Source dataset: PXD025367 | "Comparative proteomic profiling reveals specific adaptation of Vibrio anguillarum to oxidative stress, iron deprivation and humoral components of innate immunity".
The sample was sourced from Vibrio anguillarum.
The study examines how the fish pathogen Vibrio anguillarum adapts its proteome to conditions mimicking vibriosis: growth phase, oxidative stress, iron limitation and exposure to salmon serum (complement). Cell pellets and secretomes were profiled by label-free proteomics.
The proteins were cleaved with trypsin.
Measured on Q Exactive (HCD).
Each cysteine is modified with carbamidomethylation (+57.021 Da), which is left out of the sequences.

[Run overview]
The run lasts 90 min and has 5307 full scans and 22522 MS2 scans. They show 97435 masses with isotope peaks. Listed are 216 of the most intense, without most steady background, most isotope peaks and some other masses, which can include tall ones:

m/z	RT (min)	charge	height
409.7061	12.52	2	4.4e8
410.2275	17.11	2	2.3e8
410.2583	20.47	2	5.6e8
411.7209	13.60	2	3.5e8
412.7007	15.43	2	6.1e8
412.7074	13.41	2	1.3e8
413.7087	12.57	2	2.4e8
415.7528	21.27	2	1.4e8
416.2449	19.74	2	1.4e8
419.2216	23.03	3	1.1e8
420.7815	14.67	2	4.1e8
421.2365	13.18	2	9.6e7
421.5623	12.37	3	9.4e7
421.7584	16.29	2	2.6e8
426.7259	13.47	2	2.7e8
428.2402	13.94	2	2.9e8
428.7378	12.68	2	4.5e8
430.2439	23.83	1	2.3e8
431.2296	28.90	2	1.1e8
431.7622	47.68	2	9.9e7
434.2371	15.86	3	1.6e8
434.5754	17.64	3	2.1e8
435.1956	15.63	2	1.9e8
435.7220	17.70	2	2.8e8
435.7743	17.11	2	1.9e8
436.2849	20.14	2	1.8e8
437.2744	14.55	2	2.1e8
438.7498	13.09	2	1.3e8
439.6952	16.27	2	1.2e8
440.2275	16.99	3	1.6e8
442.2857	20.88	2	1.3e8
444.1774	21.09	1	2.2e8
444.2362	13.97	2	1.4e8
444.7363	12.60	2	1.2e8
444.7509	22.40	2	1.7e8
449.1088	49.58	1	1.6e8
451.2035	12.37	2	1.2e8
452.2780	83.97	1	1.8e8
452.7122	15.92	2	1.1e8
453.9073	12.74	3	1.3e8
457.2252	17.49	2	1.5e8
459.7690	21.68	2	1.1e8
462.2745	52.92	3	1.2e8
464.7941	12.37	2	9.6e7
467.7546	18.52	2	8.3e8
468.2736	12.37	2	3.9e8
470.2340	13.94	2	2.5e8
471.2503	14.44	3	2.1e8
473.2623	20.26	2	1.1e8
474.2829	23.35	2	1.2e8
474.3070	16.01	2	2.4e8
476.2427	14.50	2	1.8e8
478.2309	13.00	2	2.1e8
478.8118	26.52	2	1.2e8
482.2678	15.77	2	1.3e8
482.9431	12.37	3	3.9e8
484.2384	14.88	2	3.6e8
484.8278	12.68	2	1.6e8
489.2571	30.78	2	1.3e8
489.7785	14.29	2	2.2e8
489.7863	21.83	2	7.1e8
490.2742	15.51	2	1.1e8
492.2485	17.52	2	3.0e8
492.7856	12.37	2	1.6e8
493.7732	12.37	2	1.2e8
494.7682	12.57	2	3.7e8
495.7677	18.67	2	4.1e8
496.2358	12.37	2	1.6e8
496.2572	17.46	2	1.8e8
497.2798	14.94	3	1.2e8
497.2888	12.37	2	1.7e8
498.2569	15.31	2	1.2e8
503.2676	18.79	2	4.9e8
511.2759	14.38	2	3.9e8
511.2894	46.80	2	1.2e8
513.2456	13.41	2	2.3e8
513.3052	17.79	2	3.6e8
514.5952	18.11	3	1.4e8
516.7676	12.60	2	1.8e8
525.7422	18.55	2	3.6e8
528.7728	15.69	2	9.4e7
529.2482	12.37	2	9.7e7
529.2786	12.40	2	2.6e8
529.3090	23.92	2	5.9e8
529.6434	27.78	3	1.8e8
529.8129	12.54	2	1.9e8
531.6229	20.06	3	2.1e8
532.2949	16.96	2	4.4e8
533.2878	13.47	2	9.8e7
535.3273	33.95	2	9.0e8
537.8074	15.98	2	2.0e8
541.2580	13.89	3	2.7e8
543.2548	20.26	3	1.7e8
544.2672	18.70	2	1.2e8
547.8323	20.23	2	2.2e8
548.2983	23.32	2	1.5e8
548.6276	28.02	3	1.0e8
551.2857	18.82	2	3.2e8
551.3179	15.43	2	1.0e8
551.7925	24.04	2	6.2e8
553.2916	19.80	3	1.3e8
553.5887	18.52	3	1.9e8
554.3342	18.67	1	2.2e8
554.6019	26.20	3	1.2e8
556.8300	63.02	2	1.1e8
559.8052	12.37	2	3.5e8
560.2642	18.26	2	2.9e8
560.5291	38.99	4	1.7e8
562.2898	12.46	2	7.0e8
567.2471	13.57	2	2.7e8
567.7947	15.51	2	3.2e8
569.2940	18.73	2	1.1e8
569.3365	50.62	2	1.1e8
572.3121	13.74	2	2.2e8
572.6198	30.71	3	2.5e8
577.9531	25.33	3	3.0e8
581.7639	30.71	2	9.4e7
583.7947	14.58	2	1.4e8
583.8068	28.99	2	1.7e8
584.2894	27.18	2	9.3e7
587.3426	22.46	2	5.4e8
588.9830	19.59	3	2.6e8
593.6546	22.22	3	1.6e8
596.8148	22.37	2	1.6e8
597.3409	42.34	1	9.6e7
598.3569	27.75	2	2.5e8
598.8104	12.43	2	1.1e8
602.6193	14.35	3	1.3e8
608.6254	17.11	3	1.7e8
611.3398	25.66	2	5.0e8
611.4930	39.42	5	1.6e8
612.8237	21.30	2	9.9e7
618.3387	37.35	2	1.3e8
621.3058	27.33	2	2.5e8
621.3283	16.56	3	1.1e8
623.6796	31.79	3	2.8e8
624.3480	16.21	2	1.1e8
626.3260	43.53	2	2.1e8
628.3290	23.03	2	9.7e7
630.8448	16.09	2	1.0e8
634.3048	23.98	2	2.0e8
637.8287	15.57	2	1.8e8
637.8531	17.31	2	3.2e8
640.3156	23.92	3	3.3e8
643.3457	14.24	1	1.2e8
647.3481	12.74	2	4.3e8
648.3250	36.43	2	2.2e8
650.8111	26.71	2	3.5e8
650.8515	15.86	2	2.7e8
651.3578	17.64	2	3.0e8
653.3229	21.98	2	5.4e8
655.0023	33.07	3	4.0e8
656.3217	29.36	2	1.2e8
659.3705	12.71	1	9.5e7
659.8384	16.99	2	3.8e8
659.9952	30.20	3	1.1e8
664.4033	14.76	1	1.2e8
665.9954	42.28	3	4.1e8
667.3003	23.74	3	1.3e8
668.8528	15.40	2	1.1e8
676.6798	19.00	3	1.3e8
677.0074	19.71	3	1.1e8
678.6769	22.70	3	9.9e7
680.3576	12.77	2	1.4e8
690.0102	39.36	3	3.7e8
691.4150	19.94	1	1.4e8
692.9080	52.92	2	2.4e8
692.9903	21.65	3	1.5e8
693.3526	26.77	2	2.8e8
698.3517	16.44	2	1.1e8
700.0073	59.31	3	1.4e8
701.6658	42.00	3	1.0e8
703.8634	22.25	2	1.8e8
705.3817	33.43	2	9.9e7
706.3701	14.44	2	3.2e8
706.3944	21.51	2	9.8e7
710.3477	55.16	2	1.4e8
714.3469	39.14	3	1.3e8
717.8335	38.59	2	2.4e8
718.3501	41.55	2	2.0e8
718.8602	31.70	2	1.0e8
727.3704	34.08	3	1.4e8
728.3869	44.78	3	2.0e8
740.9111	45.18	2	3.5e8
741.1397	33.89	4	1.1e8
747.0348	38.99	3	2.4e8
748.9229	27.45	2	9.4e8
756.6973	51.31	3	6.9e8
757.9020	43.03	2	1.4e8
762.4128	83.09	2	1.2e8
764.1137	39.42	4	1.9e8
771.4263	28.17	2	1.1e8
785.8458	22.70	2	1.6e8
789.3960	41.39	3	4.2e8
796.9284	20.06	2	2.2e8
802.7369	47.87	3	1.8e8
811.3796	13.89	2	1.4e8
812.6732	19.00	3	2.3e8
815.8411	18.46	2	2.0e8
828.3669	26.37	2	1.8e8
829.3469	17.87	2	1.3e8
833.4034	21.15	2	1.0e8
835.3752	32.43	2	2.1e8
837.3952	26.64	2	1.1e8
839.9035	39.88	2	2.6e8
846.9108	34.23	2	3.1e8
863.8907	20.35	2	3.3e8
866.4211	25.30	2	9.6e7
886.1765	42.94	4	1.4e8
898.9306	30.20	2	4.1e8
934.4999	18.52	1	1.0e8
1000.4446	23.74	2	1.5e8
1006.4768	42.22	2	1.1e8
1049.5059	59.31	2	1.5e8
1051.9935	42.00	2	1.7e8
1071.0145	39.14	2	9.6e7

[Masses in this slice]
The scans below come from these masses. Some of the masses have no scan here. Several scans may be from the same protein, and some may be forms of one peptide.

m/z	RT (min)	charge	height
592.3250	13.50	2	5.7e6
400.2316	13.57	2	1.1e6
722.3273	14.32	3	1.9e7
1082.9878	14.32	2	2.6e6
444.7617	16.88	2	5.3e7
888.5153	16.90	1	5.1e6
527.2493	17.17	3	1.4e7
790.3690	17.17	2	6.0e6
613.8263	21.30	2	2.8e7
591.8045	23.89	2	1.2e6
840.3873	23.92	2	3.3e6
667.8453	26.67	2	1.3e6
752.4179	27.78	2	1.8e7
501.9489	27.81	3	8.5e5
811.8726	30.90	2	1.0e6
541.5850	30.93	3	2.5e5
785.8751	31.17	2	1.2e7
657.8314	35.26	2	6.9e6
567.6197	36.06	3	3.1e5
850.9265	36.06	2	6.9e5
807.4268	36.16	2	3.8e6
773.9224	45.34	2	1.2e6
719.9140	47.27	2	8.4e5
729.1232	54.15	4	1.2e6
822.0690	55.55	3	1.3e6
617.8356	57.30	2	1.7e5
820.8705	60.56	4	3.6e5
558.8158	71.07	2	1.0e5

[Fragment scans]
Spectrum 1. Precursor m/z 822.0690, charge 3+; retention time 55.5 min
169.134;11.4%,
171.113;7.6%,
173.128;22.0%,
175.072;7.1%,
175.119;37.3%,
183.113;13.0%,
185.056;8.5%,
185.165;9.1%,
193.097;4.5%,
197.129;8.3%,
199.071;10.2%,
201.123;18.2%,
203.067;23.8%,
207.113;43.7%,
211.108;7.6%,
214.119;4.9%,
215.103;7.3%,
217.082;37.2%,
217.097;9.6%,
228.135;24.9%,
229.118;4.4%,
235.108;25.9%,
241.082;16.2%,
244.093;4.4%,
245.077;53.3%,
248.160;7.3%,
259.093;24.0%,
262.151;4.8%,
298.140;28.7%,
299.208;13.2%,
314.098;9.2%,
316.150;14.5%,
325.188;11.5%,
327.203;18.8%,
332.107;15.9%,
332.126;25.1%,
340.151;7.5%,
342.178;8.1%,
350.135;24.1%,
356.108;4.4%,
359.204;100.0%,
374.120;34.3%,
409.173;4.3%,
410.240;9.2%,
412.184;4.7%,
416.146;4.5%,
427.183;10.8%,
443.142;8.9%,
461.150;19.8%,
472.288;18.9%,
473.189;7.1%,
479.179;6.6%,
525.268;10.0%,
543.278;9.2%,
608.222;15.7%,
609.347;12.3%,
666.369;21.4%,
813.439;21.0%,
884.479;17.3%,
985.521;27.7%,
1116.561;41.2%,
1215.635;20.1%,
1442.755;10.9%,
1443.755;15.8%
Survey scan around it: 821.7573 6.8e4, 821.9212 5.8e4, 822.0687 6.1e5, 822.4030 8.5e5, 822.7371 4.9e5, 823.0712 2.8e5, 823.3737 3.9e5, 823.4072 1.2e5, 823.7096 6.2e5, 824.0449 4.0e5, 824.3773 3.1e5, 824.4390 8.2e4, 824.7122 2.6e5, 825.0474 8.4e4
Labelled peaks:
175.119	y1
262.151	y2
359.204	y3
472.288	y4
609.347	y5
666.369	y6
813.439	y7
884.479	y8
985.521	y9
1116.561	y10
1215.635	y11
1442.755	y14
235.108	b2
350.135	b3
479.179	b4
608.222	b5
342.178	y3-NH3
228.135	y4-NH3^2
217.097	b2-H2O
332.126	b3-H2O
207.113	a2
171.113	int(GL)
173.128	int(TV-CO)
175.072	int(SD-CO)
183.113	int(TV-H2O)
185.056	int(SD-H2O)
199.071	int(DT-H2O)
201.123	int(TV)
203.067	int(SD)
211.108	int(EV-H2O)
214.119	int(VGG)
215.103	int(VD)
217.082	int(DT)
229.118	int(EV)
241.082	int(EE-H2O)
245.077	int(DE)
259.093	int(EE)
298.140	int(VDT-H2O)
314.098	int(SDE-H2O)
316.150	int(VDT)
327.203	int(VGGL)
332.107	int(SDE)
356.108	int(DEE-H2O)
374.120	int(DEE)
461.150	int(SDEE)
473.189	int(DEEV)
1443.755	y14+i
First choice: FSDEEVDTVGGLVMTAFGHLPSR
Confidence: 0.99

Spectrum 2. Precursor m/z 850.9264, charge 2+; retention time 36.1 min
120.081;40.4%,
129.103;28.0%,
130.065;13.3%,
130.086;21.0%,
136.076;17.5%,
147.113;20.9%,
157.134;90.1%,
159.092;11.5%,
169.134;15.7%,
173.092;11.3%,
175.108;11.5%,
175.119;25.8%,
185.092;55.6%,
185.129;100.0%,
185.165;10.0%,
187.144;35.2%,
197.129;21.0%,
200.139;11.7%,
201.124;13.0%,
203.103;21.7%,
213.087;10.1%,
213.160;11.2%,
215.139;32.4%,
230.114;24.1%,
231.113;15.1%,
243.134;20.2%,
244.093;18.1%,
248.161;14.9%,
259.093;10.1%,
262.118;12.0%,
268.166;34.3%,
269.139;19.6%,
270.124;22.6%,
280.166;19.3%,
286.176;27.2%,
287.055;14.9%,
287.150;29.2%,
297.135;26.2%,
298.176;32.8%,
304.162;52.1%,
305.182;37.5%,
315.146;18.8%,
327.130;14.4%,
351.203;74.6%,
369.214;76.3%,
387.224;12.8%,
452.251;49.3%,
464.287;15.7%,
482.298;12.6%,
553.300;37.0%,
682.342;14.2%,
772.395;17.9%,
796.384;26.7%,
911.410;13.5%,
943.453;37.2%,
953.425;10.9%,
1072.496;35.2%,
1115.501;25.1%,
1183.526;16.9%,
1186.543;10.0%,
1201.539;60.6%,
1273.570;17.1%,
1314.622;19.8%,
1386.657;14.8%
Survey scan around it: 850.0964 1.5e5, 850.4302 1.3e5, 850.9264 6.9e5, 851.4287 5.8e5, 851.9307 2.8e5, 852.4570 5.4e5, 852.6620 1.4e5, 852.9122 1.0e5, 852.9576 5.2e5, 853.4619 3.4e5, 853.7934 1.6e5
Labelled peaks:
147.113	y1
248.161	y2
305.182	y3
452.251	y4
553.300	y5
682.342	y6
796.384	y7
943.453	y8
1072.496	y9
1201.539	y10
1314.622	y11
185.129	b2
286.176	b3
387.224	b4
129.103	y1-H2O
130.086	y1-NH3
1183.526	y10-H2O
268.166	b3-H2O
369.214	b4-H2O
482.298	b5-H2O
157.134	a2
175.108	int(TT-CO)
185.092	int(TT-H2O)
187.144	int(LT-CO)
197.129	int(LT-H2O)
203.103	int(TT)
215.139	int(LT)
243.134	int(IE)
244.093	int(NE)
259.093	int(EE)
262.118	int(FN)
120.081	imm. F
First choice: ALTTIEEFNETFGTK
Confidence: 0.99

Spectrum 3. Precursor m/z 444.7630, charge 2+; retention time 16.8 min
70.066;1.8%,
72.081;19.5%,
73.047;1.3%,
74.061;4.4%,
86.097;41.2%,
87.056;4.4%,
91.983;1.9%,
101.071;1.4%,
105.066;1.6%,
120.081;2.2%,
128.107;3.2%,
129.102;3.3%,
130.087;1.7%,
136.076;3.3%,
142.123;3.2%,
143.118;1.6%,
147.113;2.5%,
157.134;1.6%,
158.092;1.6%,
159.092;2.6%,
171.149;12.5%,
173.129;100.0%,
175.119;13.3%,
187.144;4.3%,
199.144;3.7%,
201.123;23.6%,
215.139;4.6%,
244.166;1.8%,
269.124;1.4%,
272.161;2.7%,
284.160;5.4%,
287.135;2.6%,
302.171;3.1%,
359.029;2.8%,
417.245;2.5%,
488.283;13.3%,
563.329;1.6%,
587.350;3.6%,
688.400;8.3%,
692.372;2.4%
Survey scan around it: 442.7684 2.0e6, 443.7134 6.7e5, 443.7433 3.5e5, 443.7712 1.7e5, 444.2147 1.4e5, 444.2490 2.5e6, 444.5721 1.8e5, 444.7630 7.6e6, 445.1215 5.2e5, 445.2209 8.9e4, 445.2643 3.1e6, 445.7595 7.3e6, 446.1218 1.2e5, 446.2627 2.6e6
Labelled peaks:
175.119	y1
417.245	y3
488.283	y4
587.350	y5
688.400	y6
201.123	b2
302.171	b3
158.092	y1-NH3
287.135	y2-NH3
284.160	b3-H2O
173.129	a2
187.144	int(IT-CO)
215.139	int(IT)
272.161	int(TVA)
72.081	imm. V
74.061	imm. T
86.097	imm. L/I
First choice: SITVAIER
Confidence: 0.99

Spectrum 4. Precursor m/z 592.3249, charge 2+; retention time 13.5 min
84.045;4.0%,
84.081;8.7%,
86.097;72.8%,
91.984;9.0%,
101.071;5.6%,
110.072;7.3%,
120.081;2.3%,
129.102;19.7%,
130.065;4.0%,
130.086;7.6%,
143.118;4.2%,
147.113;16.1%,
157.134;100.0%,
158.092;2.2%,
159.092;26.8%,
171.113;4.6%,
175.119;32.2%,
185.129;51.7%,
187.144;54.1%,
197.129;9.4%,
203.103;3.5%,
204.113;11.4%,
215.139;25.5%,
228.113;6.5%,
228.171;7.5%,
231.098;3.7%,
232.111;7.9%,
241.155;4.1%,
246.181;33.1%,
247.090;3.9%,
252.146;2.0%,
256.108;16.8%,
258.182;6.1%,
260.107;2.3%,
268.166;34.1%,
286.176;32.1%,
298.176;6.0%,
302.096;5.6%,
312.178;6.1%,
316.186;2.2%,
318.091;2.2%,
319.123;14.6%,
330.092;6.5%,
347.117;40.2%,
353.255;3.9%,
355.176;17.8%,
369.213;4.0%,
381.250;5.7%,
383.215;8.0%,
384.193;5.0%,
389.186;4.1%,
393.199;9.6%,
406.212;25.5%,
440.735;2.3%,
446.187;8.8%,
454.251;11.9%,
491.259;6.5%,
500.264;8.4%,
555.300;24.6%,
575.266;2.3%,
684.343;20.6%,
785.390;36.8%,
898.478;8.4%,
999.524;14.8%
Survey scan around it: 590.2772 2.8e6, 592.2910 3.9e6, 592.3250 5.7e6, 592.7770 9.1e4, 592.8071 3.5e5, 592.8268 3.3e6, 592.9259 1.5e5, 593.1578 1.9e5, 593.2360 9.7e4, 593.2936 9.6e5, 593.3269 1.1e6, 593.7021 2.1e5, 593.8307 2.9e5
Labelled peaks:
175.119	y1
312.178	y2
383.215	y3
454.251	y4
555.300	y5
684.343	y6
785.390	y7
393.199	y7^2
898.478	y8
999.524	y9
500.264	y9^2
185.129	b2
286.176	b3
158.092	y1-NH3
384.193	y7-H2O^2
440.735	y8-H2O^2
491.259	y9-H2O^2
268.166	b3-H2O
381.250	b4-H2O
157.134	a2
258.182	a3
187.144	int(IT-CO)
197.129	int(IT-H2O)
203.103	int(TE-CO)
215.139	int(IT)
231.098	int(TE)
298.176	int(TLT-H2O)
316.186	int(TLT)
84.045	imm. E-H2O
86.097	imm. L/I
110.072	imm. H
First choice: AITLTETAAHR
Confidence: 0.99

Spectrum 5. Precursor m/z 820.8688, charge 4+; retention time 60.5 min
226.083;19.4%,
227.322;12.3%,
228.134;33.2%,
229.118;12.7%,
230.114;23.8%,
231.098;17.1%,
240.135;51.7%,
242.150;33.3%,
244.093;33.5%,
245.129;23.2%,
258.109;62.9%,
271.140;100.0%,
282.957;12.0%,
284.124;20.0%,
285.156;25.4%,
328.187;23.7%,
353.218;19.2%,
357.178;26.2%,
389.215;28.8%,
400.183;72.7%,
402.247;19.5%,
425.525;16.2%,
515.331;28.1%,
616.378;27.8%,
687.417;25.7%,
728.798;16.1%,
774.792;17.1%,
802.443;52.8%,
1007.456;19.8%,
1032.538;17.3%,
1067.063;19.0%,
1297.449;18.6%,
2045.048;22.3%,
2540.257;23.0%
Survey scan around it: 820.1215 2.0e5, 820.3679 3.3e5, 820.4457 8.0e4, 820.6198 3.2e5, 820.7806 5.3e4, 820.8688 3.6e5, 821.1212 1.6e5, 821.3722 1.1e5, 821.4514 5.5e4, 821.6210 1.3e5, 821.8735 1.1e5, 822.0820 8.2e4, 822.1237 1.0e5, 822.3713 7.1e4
Labelled peaks: none made
First choice: unassigned

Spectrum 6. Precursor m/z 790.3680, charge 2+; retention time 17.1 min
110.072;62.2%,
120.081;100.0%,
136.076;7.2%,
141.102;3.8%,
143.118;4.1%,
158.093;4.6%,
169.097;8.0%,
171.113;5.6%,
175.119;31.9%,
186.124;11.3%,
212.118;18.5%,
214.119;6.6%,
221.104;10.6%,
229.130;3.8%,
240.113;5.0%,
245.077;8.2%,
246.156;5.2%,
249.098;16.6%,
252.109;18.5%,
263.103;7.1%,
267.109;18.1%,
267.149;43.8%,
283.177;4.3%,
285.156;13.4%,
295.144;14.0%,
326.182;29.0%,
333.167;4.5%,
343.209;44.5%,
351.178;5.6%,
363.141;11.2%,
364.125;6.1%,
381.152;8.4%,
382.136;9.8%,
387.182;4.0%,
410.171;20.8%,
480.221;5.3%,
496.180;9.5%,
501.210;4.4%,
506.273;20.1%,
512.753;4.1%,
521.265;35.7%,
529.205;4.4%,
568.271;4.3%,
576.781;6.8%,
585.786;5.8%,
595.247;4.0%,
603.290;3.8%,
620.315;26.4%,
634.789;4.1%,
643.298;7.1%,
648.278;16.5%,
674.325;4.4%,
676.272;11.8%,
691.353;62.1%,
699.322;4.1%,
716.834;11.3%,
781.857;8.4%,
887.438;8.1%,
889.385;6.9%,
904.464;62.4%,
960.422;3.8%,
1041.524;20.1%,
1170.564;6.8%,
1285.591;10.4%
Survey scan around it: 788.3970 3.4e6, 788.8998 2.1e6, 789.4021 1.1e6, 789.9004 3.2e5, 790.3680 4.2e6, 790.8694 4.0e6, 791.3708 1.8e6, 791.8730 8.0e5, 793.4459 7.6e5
Labelled peaks:
175.119	y1
246.156	y2
343.209	y3
506.273	y4
620.315	y5
691.353	y6
904.464	y8
1041.524	y9
521.265	y9^2
1170.564	y10
585.786	y10^2
1285.591	y11
643.298	y11^2
716.834	y12^2
295.144	b2
410.171	b3
676.272	b5
889.385	b7
960.422	b8
158.093	y1-NH3
229.130	y2-NH3
326.182	y3-NH3
603.290	y5-NH3
674.325	y6-NH3
887.438	y8-NH3
512.753	y9-NH3^2
576.781	y10-H2O^2
634.789	y11-NH3^2
267.149	a2
648.278	a5
781.857	p-NH3^2
141.102	int(PA-CO)
143.118	int(VA-CO)
169.097	int(PA)
171.113	int(VA)
186.124	int(NV-CO)
214.119	int(NV)
245.077	int(DE)
249.098	int(EH-H2O)
252.109	int(HN)
263.103	int(FD)
267.109	int(EH)
285.156	int(NVA)
351.178	int(HNV)
363.141	int(EHN-H2O)
364.125	int(DEH-H2O)
381.152	int(EHN)
382.136	int(DEH)
480.221	int(EHNV)
496.180	int(DEHN)
529.205	int(FDEH)
110.072	imm. H
120.081	imm. F
136.076	imm. Y
First choice: FFDEHNVANYPAR
Confidence: 0.99

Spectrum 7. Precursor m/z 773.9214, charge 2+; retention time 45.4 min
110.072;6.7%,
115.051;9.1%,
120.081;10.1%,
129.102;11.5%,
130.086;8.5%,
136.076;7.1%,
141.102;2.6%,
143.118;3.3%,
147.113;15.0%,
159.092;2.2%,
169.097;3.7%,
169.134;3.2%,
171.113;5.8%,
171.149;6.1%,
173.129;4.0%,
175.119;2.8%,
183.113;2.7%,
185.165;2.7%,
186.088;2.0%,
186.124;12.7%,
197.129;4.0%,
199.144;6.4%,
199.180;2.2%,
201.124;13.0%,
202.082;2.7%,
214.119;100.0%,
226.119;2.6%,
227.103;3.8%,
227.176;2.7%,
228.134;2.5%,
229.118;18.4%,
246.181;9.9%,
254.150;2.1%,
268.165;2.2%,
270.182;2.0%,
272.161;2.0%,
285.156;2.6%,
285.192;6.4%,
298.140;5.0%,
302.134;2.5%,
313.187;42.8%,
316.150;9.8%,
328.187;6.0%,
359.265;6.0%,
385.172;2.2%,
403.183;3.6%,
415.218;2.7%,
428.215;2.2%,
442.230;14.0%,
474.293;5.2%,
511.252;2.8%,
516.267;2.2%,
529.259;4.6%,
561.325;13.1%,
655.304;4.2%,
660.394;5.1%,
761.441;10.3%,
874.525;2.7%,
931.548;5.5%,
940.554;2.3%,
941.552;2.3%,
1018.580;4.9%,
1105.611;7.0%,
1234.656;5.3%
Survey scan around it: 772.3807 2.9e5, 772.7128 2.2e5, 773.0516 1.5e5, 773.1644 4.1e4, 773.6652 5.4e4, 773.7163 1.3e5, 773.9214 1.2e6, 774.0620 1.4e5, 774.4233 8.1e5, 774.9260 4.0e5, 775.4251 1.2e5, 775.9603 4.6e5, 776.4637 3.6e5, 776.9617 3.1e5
Labelled peaks:
147.113	y1
246.181	y2
359.265	y3
474.293	y4
561.325	y5
660.394	y6
761.441	y7
874.525	y8
931.548	y9
1018.580	y10
1105.611	y11
1234.656	y12
115.051	b1
214.119	b2
313.187	b3
442.230	b4
529.259	b5
129.102	y1-H2O
130.086	y1-NH3
511.252	b5-H2O
655.304	b7-H2O
186.124	a2
285.192	a3
143.118	int(GL-CO)
171.113	int(GL)
171.149	int(VV-CO)
173.129	int(TV-CO)
183.113	int(TV-H2O)
199.144	int(VV)
201.124	int(TV)
229.118	int(VE)
254.150	int(GLT-H2O)
272.161	int(GLT)
298.140	int(VES-H2O)
302.134	int(VSD)
316.150	int(VES)
328.187	int(VVE)
403.183	int(VESS)
415.218	int(VVES)
First choice: [Carbamyl]-AVVESSGLTVSDIVK
Confidence: 0.90

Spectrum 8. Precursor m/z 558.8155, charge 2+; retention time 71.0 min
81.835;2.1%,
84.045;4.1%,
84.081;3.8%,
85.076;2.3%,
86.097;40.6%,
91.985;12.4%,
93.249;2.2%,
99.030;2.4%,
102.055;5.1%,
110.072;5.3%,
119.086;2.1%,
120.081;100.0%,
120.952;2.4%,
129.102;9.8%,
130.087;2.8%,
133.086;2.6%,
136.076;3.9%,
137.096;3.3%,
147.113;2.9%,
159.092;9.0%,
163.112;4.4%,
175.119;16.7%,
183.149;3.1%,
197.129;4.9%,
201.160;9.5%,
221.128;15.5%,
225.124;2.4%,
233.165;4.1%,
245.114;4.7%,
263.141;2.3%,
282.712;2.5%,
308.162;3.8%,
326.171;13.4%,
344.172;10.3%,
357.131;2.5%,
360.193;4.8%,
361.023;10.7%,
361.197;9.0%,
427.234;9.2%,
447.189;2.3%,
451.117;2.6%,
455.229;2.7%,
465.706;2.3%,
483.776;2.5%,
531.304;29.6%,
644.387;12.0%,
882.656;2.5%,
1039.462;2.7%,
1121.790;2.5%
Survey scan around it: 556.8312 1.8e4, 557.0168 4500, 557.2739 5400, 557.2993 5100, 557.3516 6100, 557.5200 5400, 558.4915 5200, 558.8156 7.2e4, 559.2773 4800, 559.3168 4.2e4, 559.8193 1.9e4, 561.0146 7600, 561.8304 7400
Labelled peaks:
175.119	y1
361.197	y2
531.304	y4
644.387	y5
225.124	b2
326.171	b3
344.172	y2-NH3
308.162	b3-H2O
455.229	b4-H2O
84.045	a1
197.129	a2
86.097	imm. L/I
120.081	imm. F
159.092	imm. W
First choice: [Gln->pyro-Glu]-QLTFLGLWR
Confidence: 0.99

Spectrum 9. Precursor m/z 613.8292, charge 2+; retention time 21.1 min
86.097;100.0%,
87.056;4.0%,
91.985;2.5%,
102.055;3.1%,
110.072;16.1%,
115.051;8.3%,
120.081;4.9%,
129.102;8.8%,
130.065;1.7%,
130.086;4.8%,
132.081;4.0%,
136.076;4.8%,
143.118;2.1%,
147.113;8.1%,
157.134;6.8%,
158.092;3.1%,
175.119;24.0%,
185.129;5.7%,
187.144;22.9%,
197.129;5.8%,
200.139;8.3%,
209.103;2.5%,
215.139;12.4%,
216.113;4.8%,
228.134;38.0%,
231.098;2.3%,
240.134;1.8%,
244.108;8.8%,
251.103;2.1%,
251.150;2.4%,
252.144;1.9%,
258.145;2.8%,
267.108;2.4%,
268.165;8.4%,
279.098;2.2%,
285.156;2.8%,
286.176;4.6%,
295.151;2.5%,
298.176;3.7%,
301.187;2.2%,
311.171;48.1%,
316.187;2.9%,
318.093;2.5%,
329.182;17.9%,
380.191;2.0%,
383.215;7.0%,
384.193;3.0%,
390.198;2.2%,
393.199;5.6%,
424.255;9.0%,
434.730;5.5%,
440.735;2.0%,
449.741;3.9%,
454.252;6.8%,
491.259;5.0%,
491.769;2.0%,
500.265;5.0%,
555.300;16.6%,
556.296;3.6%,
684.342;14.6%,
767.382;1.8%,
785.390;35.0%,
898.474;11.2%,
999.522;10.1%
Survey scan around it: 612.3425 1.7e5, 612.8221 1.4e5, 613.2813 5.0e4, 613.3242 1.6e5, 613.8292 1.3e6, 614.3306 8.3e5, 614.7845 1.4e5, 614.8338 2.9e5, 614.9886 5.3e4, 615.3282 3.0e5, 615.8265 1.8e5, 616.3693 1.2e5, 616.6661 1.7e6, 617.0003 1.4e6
Against scan 4, the neutral mass is about 43.01 Da heavier. The peaks in common include that scan's y4, y5, y6, y7, y7^2, y8, y9 and y9^2. Moved by the same mass: scan 4's b2 to 228.134, b3 to 329.182.
Labelled peaks:
175.119	y1
383.215	y3
454.252	y4
555.300	y5
684.342	y6
785.390	y7
393.199	y7^2
898.474	y8
449.741	y8^2
999.522	y9
500.265	y9^2
115.051	b1
228.134	b2
329.182	b3
158.092	y1-NH3
295.151	y2-NH3
767.382	y7-H2O
384.193	y7-H2O^2
440.735	y8-H2O^2
491.259	y9-H2O^2
311.171	b3-H2O
424.255	b4-H2O
87.056	a1
200.139	a2
301.187	a3
187.144	int(IT-CO)
197.129	int(IT-H2O)
209.103	int(AH)
215.139	int(IT)
231.098	int(TE)
298.176	int(TLT-H2O)
316.187	int(TLT)
86.097	imm. L/I
102.055	imm. E
110.072	imm. H
First choice: [Carbamyl]-AITLTETAAHR
Confidence: 0.85
Not ruled out: other, probability 0.15

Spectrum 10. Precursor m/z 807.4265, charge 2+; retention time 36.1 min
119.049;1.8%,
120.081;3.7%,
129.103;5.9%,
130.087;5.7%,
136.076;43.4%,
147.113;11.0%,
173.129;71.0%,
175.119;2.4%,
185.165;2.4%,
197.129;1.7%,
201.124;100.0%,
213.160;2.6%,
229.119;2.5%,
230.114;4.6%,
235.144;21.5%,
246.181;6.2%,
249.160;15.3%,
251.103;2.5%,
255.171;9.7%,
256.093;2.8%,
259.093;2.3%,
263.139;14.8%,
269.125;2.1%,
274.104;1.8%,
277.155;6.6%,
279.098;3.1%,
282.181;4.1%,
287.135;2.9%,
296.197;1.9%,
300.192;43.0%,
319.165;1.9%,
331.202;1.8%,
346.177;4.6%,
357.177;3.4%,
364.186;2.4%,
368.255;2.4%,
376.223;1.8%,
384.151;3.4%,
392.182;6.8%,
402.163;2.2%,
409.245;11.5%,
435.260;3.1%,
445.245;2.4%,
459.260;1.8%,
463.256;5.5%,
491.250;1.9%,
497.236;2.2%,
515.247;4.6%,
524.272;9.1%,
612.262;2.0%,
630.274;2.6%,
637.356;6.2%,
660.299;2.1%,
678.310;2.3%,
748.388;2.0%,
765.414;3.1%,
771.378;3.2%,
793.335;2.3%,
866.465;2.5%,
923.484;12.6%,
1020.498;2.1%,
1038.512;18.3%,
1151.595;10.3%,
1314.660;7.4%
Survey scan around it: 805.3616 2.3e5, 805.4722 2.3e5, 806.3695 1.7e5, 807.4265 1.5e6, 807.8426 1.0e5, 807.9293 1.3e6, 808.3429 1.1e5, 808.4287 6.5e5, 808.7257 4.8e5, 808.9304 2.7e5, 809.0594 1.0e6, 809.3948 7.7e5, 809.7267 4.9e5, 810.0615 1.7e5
Labelled peaks:
147.113	y1
246.181	y2
409.245	y3
524.272	y4
637.356	y5
765.414	y6
866.465	y7
923.484	y8
1038.512	y9
1151.595	y10
1314.660	y11
201.124	b2
300.192	b3
463.256	b4
748.388	b7
129.103	y1-H2O
130.087	y1-NH3
1020.498	y9-H2O
282.181	b3-H2O
445.245	b4-H2O
173.129	a2
435.260	a4
185.165	int(LV-CO)
213.160	int(LV)
229.119	int(LD)
230.114	int(TQ)
235.144	int(VY-CO)
249.160	int(YL-CO)
251.103	int(DY-CO)
256.093	int(DGT-H2O)
263.139	int(VY)
269.125	int(GTQ-H2O)
274.104	int(DGT)
277.155	int(YL)
279.098	int(DY)
287.135	int(GTQ)
357.177	int(QLD)
376.223	int(LVY)
392.182	int(YLD)
402.163	int(DGTQ)
491.250	int(VYLD)
136.076	imm. Y
First choice: SLVYLDGTQLDYVK
Confidence: 0.99

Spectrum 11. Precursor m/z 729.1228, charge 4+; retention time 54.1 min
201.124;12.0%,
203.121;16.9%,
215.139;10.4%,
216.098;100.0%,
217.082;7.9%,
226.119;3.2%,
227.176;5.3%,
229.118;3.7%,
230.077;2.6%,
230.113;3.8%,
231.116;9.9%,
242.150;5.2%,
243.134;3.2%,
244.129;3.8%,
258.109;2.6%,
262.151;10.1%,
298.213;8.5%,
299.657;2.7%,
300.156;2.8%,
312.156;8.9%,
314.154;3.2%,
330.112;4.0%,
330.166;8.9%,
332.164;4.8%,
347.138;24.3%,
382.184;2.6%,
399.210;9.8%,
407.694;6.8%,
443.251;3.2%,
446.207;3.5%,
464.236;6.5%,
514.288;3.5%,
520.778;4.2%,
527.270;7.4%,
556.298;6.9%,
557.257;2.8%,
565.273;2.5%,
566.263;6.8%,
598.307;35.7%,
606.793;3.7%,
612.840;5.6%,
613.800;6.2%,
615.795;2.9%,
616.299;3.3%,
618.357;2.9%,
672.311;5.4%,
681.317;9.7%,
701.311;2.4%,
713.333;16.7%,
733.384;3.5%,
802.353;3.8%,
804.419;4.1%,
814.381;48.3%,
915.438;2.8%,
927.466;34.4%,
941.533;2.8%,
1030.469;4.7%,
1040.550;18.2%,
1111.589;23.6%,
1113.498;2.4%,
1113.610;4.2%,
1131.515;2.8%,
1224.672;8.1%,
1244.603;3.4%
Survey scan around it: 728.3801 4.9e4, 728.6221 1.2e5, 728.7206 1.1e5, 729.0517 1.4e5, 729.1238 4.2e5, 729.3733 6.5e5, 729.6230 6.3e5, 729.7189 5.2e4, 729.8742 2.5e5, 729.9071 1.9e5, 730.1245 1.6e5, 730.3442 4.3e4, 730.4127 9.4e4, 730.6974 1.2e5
Labelled peaks:
262.151	y2
399.210	y3
527.270	y4
598.307	y5
299.657	y5^2
713.333	y6
814.381	y7
407.694	y7^2
927.466	y8
464.236	y8^2
1040.550	y9
520.778	y9^2
1111.589	y10
556.298	y10^2
1224.672	y11
612.840	y11^2
216.098	b2
347.138	b3
446.207	b4
382.184	y3-NH3
330.112	b3-NH3
672.311	b12-NH3^2
201.124	int(VT)
203.121	int(MV-CO)
215.139	int(TI)
217.082	int(DT)
227.176	int(LI)
229.118	int(ID)
230.077	int(ND)
231.116	int(MV)
244.129	int(DK)
298.213	int(LIA)
312.156	int(TID-H2O)
314.154	int(MVT-H2O)
330.166	int(TID)
332.164	int(MVT)
443.251	int(LDTL)
First choice: SQMVTIDKNDDLDTLIALITDAQHSR
Confidence: 0.99

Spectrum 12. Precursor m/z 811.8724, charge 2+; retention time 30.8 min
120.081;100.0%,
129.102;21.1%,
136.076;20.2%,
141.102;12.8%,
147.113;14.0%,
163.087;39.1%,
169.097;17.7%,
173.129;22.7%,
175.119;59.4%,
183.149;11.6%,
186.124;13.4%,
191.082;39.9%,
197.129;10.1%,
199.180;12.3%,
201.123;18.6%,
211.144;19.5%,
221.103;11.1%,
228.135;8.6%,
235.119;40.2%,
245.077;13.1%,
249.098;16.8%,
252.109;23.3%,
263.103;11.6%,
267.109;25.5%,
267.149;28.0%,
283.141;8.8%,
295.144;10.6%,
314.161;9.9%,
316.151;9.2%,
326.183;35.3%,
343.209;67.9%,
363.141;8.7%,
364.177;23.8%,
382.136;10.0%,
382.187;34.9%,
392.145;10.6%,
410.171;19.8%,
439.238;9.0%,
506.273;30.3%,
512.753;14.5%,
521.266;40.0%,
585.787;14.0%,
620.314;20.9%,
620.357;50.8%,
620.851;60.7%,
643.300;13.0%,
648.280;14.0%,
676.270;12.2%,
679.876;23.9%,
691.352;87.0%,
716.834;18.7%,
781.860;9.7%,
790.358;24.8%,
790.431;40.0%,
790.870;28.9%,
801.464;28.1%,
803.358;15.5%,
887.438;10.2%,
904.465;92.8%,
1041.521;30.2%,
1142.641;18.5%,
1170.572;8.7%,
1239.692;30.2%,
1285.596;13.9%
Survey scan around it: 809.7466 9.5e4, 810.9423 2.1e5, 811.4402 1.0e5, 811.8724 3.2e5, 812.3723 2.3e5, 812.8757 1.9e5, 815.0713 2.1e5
Relative to scan 6, this peptide measures about 43.01 Da heavier. The peaks in common include that scan's y8, y9, y9^2, y10, y10^2, y11, y11^2 and y12^2.
Labelled peaks:
175.119	y1
343.209	y3
506.273	y4
620.314	y5
691.352	y6
904.465	y8
1041.521	y9
521.266	y9^2
1170.572	y10
585.787	y10^2
1285.596	y11
643.300	y11^2
716.834	y12^2
191.082	b1
326.183	y3-NH3
887.438	y8-NH3
512.753	y9-NH3^2
163.087	a1
803.358	p-NH3^2
141.102	int(PA-CO)
169.097	int(PA)
245.077	int(DE)
249.098	int(EH-H2O)
252.109	int(HN)
263.103	int(FD)
267.109	int(EH)
382.136	int(DEH)
392.145	int(FDE)
120.081	imm. F
136.076	imm. Y
First choice: [Carbamyl]-FFDEHNVANYPAR
Confidence: 0.90

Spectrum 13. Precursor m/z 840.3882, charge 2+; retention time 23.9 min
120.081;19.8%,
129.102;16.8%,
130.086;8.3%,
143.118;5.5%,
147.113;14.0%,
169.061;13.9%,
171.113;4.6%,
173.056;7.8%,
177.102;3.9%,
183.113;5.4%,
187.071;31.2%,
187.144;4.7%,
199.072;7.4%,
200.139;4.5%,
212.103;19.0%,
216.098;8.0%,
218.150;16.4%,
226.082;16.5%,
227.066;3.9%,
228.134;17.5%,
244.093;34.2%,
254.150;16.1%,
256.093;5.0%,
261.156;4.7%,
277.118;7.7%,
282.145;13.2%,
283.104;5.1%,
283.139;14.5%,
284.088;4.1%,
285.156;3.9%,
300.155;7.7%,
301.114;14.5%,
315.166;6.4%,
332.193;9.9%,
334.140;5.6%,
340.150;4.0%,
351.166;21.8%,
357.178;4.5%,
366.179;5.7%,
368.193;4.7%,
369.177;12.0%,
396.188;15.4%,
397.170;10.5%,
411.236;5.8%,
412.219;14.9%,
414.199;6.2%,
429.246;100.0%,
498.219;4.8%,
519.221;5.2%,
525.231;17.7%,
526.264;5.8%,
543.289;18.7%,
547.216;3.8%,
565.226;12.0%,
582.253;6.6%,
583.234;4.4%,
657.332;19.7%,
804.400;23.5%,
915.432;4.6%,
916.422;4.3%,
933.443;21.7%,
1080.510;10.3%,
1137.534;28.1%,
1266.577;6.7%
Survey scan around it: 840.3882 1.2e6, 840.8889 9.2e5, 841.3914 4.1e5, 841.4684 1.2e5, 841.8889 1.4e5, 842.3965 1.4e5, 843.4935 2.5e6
Labelled peaks:
147.113	y1
218.150	y2
332.193	y3
429.246	y4
543.289	y5
657.332	y6
804.400	y7
933.443	y8
1080.510	y9
1137.534	y10
1266.577	y11
187.071	b2
300.155	b3
414.199	b4
129.102	y1-H2O
130.086	y1-NH3
200.139	y2-H2O
315.166	y3-NH3
411.236	y4-H2O
412.219	y4-NH3
526.264	y5-NH3
915.432	y8-H2O
916.422	y8-NH3
169.061	b2-H2O
282.145	b3-H2O
396.188	b4-H2O
397.170	b4-NH3
525.231	b5-H2O
582.253	b6-H2O
583.234	b6-NH3
143.118	int(GL-CO)
171.113	int(GL)
212.103	int(NP)
216.098	int(NE-CO)
226.082	int(NE-H2O)
228.134	int(LN)
244.093	int(NE)
277.118	int(FE)
283.104	int(NEG-H2O)
283.139	int(PNA)
285.156	int(GLN)
301.114	int(NEG)
334.140	int(EGF)
357.178	int(LNE)
120.081	imm. F
First choice: EGLNEGFEFNNPNAK
Confidence: 0.99

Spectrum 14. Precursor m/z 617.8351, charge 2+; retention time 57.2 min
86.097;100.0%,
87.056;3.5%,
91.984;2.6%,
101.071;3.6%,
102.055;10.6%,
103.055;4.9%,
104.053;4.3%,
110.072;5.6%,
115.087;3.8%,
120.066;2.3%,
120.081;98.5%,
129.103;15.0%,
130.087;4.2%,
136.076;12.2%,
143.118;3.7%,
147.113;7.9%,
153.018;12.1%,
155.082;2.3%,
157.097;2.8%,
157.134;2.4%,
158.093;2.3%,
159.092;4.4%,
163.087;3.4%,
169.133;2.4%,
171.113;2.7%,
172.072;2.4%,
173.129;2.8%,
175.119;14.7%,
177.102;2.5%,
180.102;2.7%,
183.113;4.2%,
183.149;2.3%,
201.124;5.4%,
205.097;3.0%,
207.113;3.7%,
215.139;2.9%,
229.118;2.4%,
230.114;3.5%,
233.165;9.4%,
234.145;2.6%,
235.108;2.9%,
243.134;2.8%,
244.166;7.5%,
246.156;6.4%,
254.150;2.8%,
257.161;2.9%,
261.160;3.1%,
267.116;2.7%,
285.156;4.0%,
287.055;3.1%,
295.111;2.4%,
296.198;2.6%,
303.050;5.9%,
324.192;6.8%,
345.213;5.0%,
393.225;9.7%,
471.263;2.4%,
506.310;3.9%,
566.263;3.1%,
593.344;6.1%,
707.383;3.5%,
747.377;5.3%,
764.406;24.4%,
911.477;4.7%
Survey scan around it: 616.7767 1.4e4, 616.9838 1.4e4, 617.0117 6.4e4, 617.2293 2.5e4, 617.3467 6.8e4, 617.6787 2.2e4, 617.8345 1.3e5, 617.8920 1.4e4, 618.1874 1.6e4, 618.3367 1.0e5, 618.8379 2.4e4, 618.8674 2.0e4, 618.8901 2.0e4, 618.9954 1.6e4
Labelled peaks:
175.119	y1
246.156	y2
393.225	y3
506.310	y4
593.344	y5
707.383	y6
764.406	y7
911.477	y8
324.192	b3
471.263	b4
158.093	y1-NH3
747.377	y7-NH3
183.113	a2
296.198	a3
172.072	int(GN)
173.129	int(SI-CO)
177.102	int(FG-CO)
201.124	int(SI)
205.097	int(FG)
233.165	int(LF-CO)
261.160	int(LF)
86.097	imm. L/I
87.056	imm. N
101.071	imm. Q
120.081	imm. F
First choice: [Gln->pyro-Glu]-QVLFGNSIFAR
Confidence: 0.99

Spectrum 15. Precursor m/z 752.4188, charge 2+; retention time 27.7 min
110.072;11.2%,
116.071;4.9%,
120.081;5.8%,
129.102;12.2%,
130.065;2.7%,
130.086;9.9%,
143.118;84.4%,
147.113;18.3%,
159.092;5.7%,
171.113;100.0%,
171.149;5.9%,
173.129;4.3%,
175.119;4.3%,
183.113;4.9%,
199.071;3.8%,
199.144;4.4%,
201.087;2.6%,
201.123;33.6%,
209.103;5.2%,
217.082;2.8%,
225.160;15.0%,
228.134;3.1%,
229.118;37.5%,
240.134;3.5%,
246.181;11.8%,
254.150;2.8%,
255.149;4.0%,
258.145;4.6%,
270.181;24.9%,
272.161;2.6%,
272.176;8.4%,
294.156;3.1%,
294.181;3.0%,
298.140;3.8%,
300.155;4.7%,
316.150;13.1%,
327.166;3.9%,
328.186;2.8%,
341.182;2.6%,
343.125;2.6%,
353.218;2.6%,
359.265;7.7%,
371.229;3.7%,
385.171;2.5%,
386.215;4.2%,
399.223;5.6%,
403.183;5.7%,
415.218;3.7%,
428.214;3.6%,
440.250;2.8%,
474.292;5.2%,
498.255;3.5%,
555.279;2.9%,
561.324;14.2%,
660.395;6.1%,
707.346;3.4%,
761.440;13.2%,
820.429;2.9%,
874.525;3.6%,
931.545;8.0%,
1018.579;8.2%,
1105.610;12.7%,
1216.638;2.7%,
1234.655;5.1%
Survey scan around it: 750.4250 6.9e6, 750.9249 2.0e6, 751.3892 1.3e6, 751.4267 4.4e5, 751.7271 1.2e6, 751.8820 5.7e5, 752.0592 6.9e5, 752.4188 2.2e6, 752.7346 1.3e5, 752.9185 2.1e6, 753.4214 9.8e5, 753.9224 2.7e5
Against scan 7, this peptide measures about 43.01 Da lighter. Shared peaks include that scan's y5, y6, y7, y8, y9, y10, y11 and y12. Shifted by that mass: scan 7's b2 to 171.113, b3 to 270.181, b4 to 399.223.
Labelled peaks:
147.113	y1
246.181	y2
359.265	y3
474.292	y4
561.324	y5
660.395	y6
761.440	y7
874.525	y8
931.545	y9
1018.579	y10
1105.610	y11
1234.655	y12
171.113	b2
270.181	b3
399.223	b4
129.102	y1-H2O
130.086	y1-NH3
1216.638	y12-H2O
555.279	b6-H2O
143.118	a2
371.229	a4
171.149	int(VV-CO)
173.129	int(TV-CO)
183.113	int(TV-H2O)
199.071	int(ES-H2O)
199.144	int(VV)
201.123	int(TV)
217.082	int(ES)
229.118	int(VE)
240.134	int(SGL-H2O)
254.150	int(GLT-H2O)
258.145	int(SGL)
272.161	int(GLT)
298.140	int(VES-H2O)
316.150	int(VES)
328.186	int(VVE)
403.183	int(VESS)
415.218	int(VVES)
First choice: AVVESSGLTVSDIVK
Confidence: 0.99

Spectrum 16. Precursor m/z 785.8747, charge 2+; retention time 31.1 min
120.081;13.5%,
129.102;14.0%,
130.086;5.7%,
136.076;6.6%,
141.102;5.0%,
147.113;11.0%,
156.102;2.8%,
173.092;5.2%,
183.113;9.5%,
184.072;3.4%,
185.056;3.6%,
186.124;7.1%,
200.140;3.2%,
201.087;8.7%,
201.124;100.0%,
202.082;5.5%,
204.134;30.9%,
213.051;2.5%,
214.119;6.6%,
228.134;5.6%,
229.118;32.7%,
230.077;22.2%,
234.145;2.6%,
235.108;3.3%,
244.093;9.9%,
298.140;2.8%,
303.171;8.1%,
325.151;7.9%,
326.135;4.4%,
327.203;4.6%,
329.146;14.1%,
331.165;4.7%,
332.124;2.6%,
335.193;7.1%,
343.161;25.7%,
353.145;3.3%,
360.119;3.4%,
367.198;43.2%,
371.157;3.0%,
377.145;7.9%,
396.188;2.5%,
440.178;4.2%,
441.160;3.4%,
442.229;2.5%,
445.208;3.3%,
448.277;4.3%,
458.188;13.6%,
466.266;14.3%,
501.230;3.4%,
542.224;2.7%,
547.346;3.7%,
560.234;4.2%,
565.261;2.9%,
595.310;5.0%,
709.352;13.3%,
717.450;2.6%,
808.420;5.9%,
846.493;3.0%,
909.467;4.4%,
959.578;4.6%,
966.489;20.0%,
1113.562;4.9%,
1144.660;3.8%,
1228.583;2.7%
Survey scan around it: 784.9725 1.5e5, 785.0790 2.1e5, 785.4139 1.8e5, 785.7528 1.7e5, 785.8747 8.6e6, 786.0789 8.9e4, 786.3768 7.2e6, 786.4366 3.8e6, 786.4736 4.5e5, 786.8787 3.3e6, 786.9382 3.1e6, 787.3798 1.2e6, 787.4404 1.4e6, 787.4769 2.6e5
Labelled peaks:
147.113	y1
204.134	y2
367.198	y3
466.266	y4
595.310	y5
709.352	y6
808.420	y7
909.467	y8
966.489	y9
1113.562	y10
1228.583	y11
229.118	b2
343.161	b3
458.188	b4
129.102	y1-H2O
130.086	y1-NH3
186.124	y2-H2O
325.151	b3-H2O
326.135	b3-NH3
440.178	b4-H2O
441.160	b4-NH3
201.124	a2
200.140	int(LN-CO)
202.082	int(ND-CO)
214.119	int(VN)
228.134	int(LN)
230.077	int(ND)
244.093	int(NE)
377.145	int(NDF)
442.229	int(VNEV)
120.081	imm. F
136.076	imm. Y
First choice: DLNDFGTVNEVYGK
Confidence: 0.99
Likely also present: AEQVNALEAVVITSK, 2+, precursor 786.44. Ions: b2 201.087, y2 234.145, b3 329.146, y3 335.193, y4 448.277, y5 547.346, y7 717.450, y8 846.493, y9 959.578, y11 1144.660

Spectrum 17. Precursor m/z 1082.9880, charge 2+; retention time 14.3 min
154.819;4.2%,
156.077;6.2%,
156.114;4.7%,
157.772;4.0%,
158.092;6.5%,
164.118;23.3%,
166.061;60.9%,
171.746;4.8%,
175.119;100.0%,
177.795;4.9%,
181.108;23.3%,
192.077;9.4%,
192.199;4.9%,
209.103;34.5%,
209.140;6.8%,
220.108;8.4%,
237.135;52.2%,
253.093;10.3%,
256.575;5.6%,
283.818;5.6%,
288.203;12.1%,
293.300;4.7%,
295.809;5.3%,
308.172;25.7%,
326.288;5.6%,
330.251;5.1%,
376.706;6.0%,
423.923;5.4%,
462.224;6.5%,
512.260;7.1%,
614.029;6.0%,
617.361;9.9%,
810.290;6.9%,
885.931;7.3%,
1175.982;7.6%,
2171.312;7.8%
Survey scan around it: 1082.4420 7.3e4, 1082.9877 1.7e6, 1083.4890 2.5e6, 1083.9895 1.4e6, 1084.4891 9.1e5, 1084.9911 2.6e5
Labelled peaks:
175.119	y1
288.203	y2
617.361	y5
237.135	b2
308.172	b3
158.092	y1-NH3
209.140	a2
181.108	int(HA-CO)
209.103	int(HA)
253.093	int(HD)
First choice: VHAHDENNECGLGDTVEIR
Confidence: 0.85
Not ruled out: other, probability 0.15

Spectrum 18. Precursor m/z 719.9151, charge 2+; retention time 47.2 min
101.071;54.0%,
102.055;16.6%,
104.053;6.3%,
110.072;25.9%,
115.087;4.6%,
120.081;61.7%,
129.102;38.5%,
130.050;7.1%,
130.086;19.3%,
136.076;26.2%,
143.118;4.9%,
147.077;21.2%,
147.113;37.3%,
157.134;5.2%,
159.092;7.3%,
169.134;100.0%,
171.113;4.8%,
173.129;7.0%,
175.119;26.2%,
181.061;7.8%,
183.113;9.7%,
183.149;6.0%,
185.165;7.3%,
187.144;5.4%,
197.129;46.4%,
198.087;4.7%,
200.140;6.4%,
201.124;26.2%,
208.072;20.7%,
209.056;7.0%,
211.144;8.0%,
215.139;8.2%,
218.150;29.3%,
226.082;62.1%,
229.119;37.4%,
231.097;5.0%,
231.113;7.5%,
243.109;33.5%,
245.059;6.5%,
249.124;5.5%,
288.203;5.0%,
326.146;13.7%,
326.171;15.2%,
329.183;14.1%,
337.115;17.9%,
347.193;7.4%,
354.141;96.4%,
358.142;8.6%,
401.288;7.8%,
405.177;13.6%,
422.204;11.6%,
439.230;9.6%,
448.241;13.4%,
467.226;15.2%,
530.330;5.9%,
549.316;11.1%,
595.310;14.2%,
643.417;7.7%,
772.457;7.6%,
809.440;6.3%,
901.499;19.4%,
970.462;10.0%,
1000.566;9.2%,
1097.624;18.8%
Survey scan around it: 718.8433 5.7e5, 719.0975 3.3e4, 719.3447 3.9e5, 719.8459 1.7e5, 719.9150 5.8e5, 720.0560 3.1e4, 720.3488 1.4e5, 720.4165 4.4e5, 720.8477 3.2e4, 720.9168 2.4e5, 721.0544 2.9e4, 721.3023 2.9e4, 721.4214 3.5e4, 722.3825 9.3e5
Labelled peaks:
175.119	y1
288.203	y2
401.288	y3
530.330	y4
643.417	y5
772.457	y6
901.499	y7
1000.566	y8
1097.624	y9
549.316	y9^2
229.119	b2
201.124	a2
102.055	imm. E
First choice: LDIPVEELEIIR
Confidence: 0.99

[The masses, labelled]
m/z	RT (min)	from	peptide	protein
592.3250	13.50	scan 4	AITLTETAAHR	iscA
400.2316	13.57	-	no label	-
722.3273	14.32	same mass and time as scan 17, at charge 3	VHAHDENNECGLGDTVEIR	rpsQ
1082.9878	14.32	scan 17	VHAHDENNECGLGDTVEIR	rpsQ
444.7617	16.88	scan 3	SITVAIER	rpsQ
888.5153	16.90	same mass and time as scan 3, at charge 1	SITVAIER	rpsQ
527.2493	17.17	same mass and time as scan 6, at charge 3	FFDEHNVANYPAR	RidA family protein (A0A191W6E1)
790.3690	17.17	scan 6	FFDEHNVANYPAR	RidA family protein (A0A191W6E1)
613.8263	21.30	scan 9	[Carbamyl]-AITLTETAAHR	iscA
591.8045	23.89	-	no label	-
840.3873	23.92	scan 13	EGLNEGFEFNNPNAK	iscA
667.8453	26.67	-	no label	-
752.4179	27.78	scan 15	AVVESSGLTVSDIVK	RidA family protein (A0A191W6E1)
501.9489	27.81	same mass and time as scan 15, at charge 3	AVVESSGLTVSDIVK	RidA family protein (A0A191W6E1)
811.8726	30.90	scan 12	[Carbamyl]-FFDEHNVANYPAR	RidA family protein (A0A191W6E1)
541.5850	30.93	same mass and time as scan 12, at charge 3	[Carbamyl]-FFDEHNVANYPAR	RidA family protein (A0A191W6E1)
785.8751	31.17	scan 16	DLNDFGTVNEVYGK	RidA family protein (A0A191W6E1)
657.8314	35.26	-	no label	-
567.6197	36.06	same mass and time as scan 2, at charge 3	ALTTIEEFNETFGTK	vah2
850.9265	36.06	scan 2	ALTTIEEFNETFGTK	vah2
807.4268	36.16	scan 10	SLVYLDGTQLDYVK	iscA
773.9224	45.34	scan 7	[Carbamyl]-AVVESSGLTVSDIVK	RidA family protein (A0A191W6E1)
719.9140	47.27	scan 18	LDIPVEELEIIR	Insulinase family protein (A0AAW4AT92)
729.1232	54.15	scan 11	SQMVTIDKNDDLDTLIALITDAQHSR	vah2
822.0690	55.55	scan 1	FSDEEVDTVGGLVMTAFGHLPSR	vah2
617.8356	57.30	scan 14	[Gln->pyro-Glu]-QVLFGNSIFAR	Insulinase family protein (A0AAW4AT92)
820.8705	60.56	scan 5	no label	-
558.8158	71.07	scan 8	[Gln->pyro-Glu]-QLTFLGLWR	Insulinase family protein (A0AAW4AT92)

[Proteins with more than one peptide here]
- Scans 1, 2 and 11: 3 peptides of Magnesium and cobalt efflux protein CorC (vah2, Q4LEW7). These scans cover residues 75-100 and 214-251 of its 291 residues.
- Scans 3 and 17: 2 peptides of Small ribosomal subunit protein uS17 (rpsQ, A0A191W6L4). These scans cover residues 20-27 and 44-62 of its 84 residues.
- Scans 4, 9, 10 and 13: 3 peptides of Iron-binding protein IscA (iscA, A0A191W204). These scans cover residues 2-12 and 68-96 of its 107 residues.
- Scans 6, 7, 12, 15 and 16: 3 peptides of RidA family protein (DYL72_05185, A0A191W6E1). These scans cover residues 59-73 and 80-106 of its 129 residues.
- Scans 8, 14 and 18: 3 peptides of Insulinase family protein (EAY07_02495, A0AAW4AT92). These scans cover residues 664-674, 720-728 and 940-951 of its 951 residues.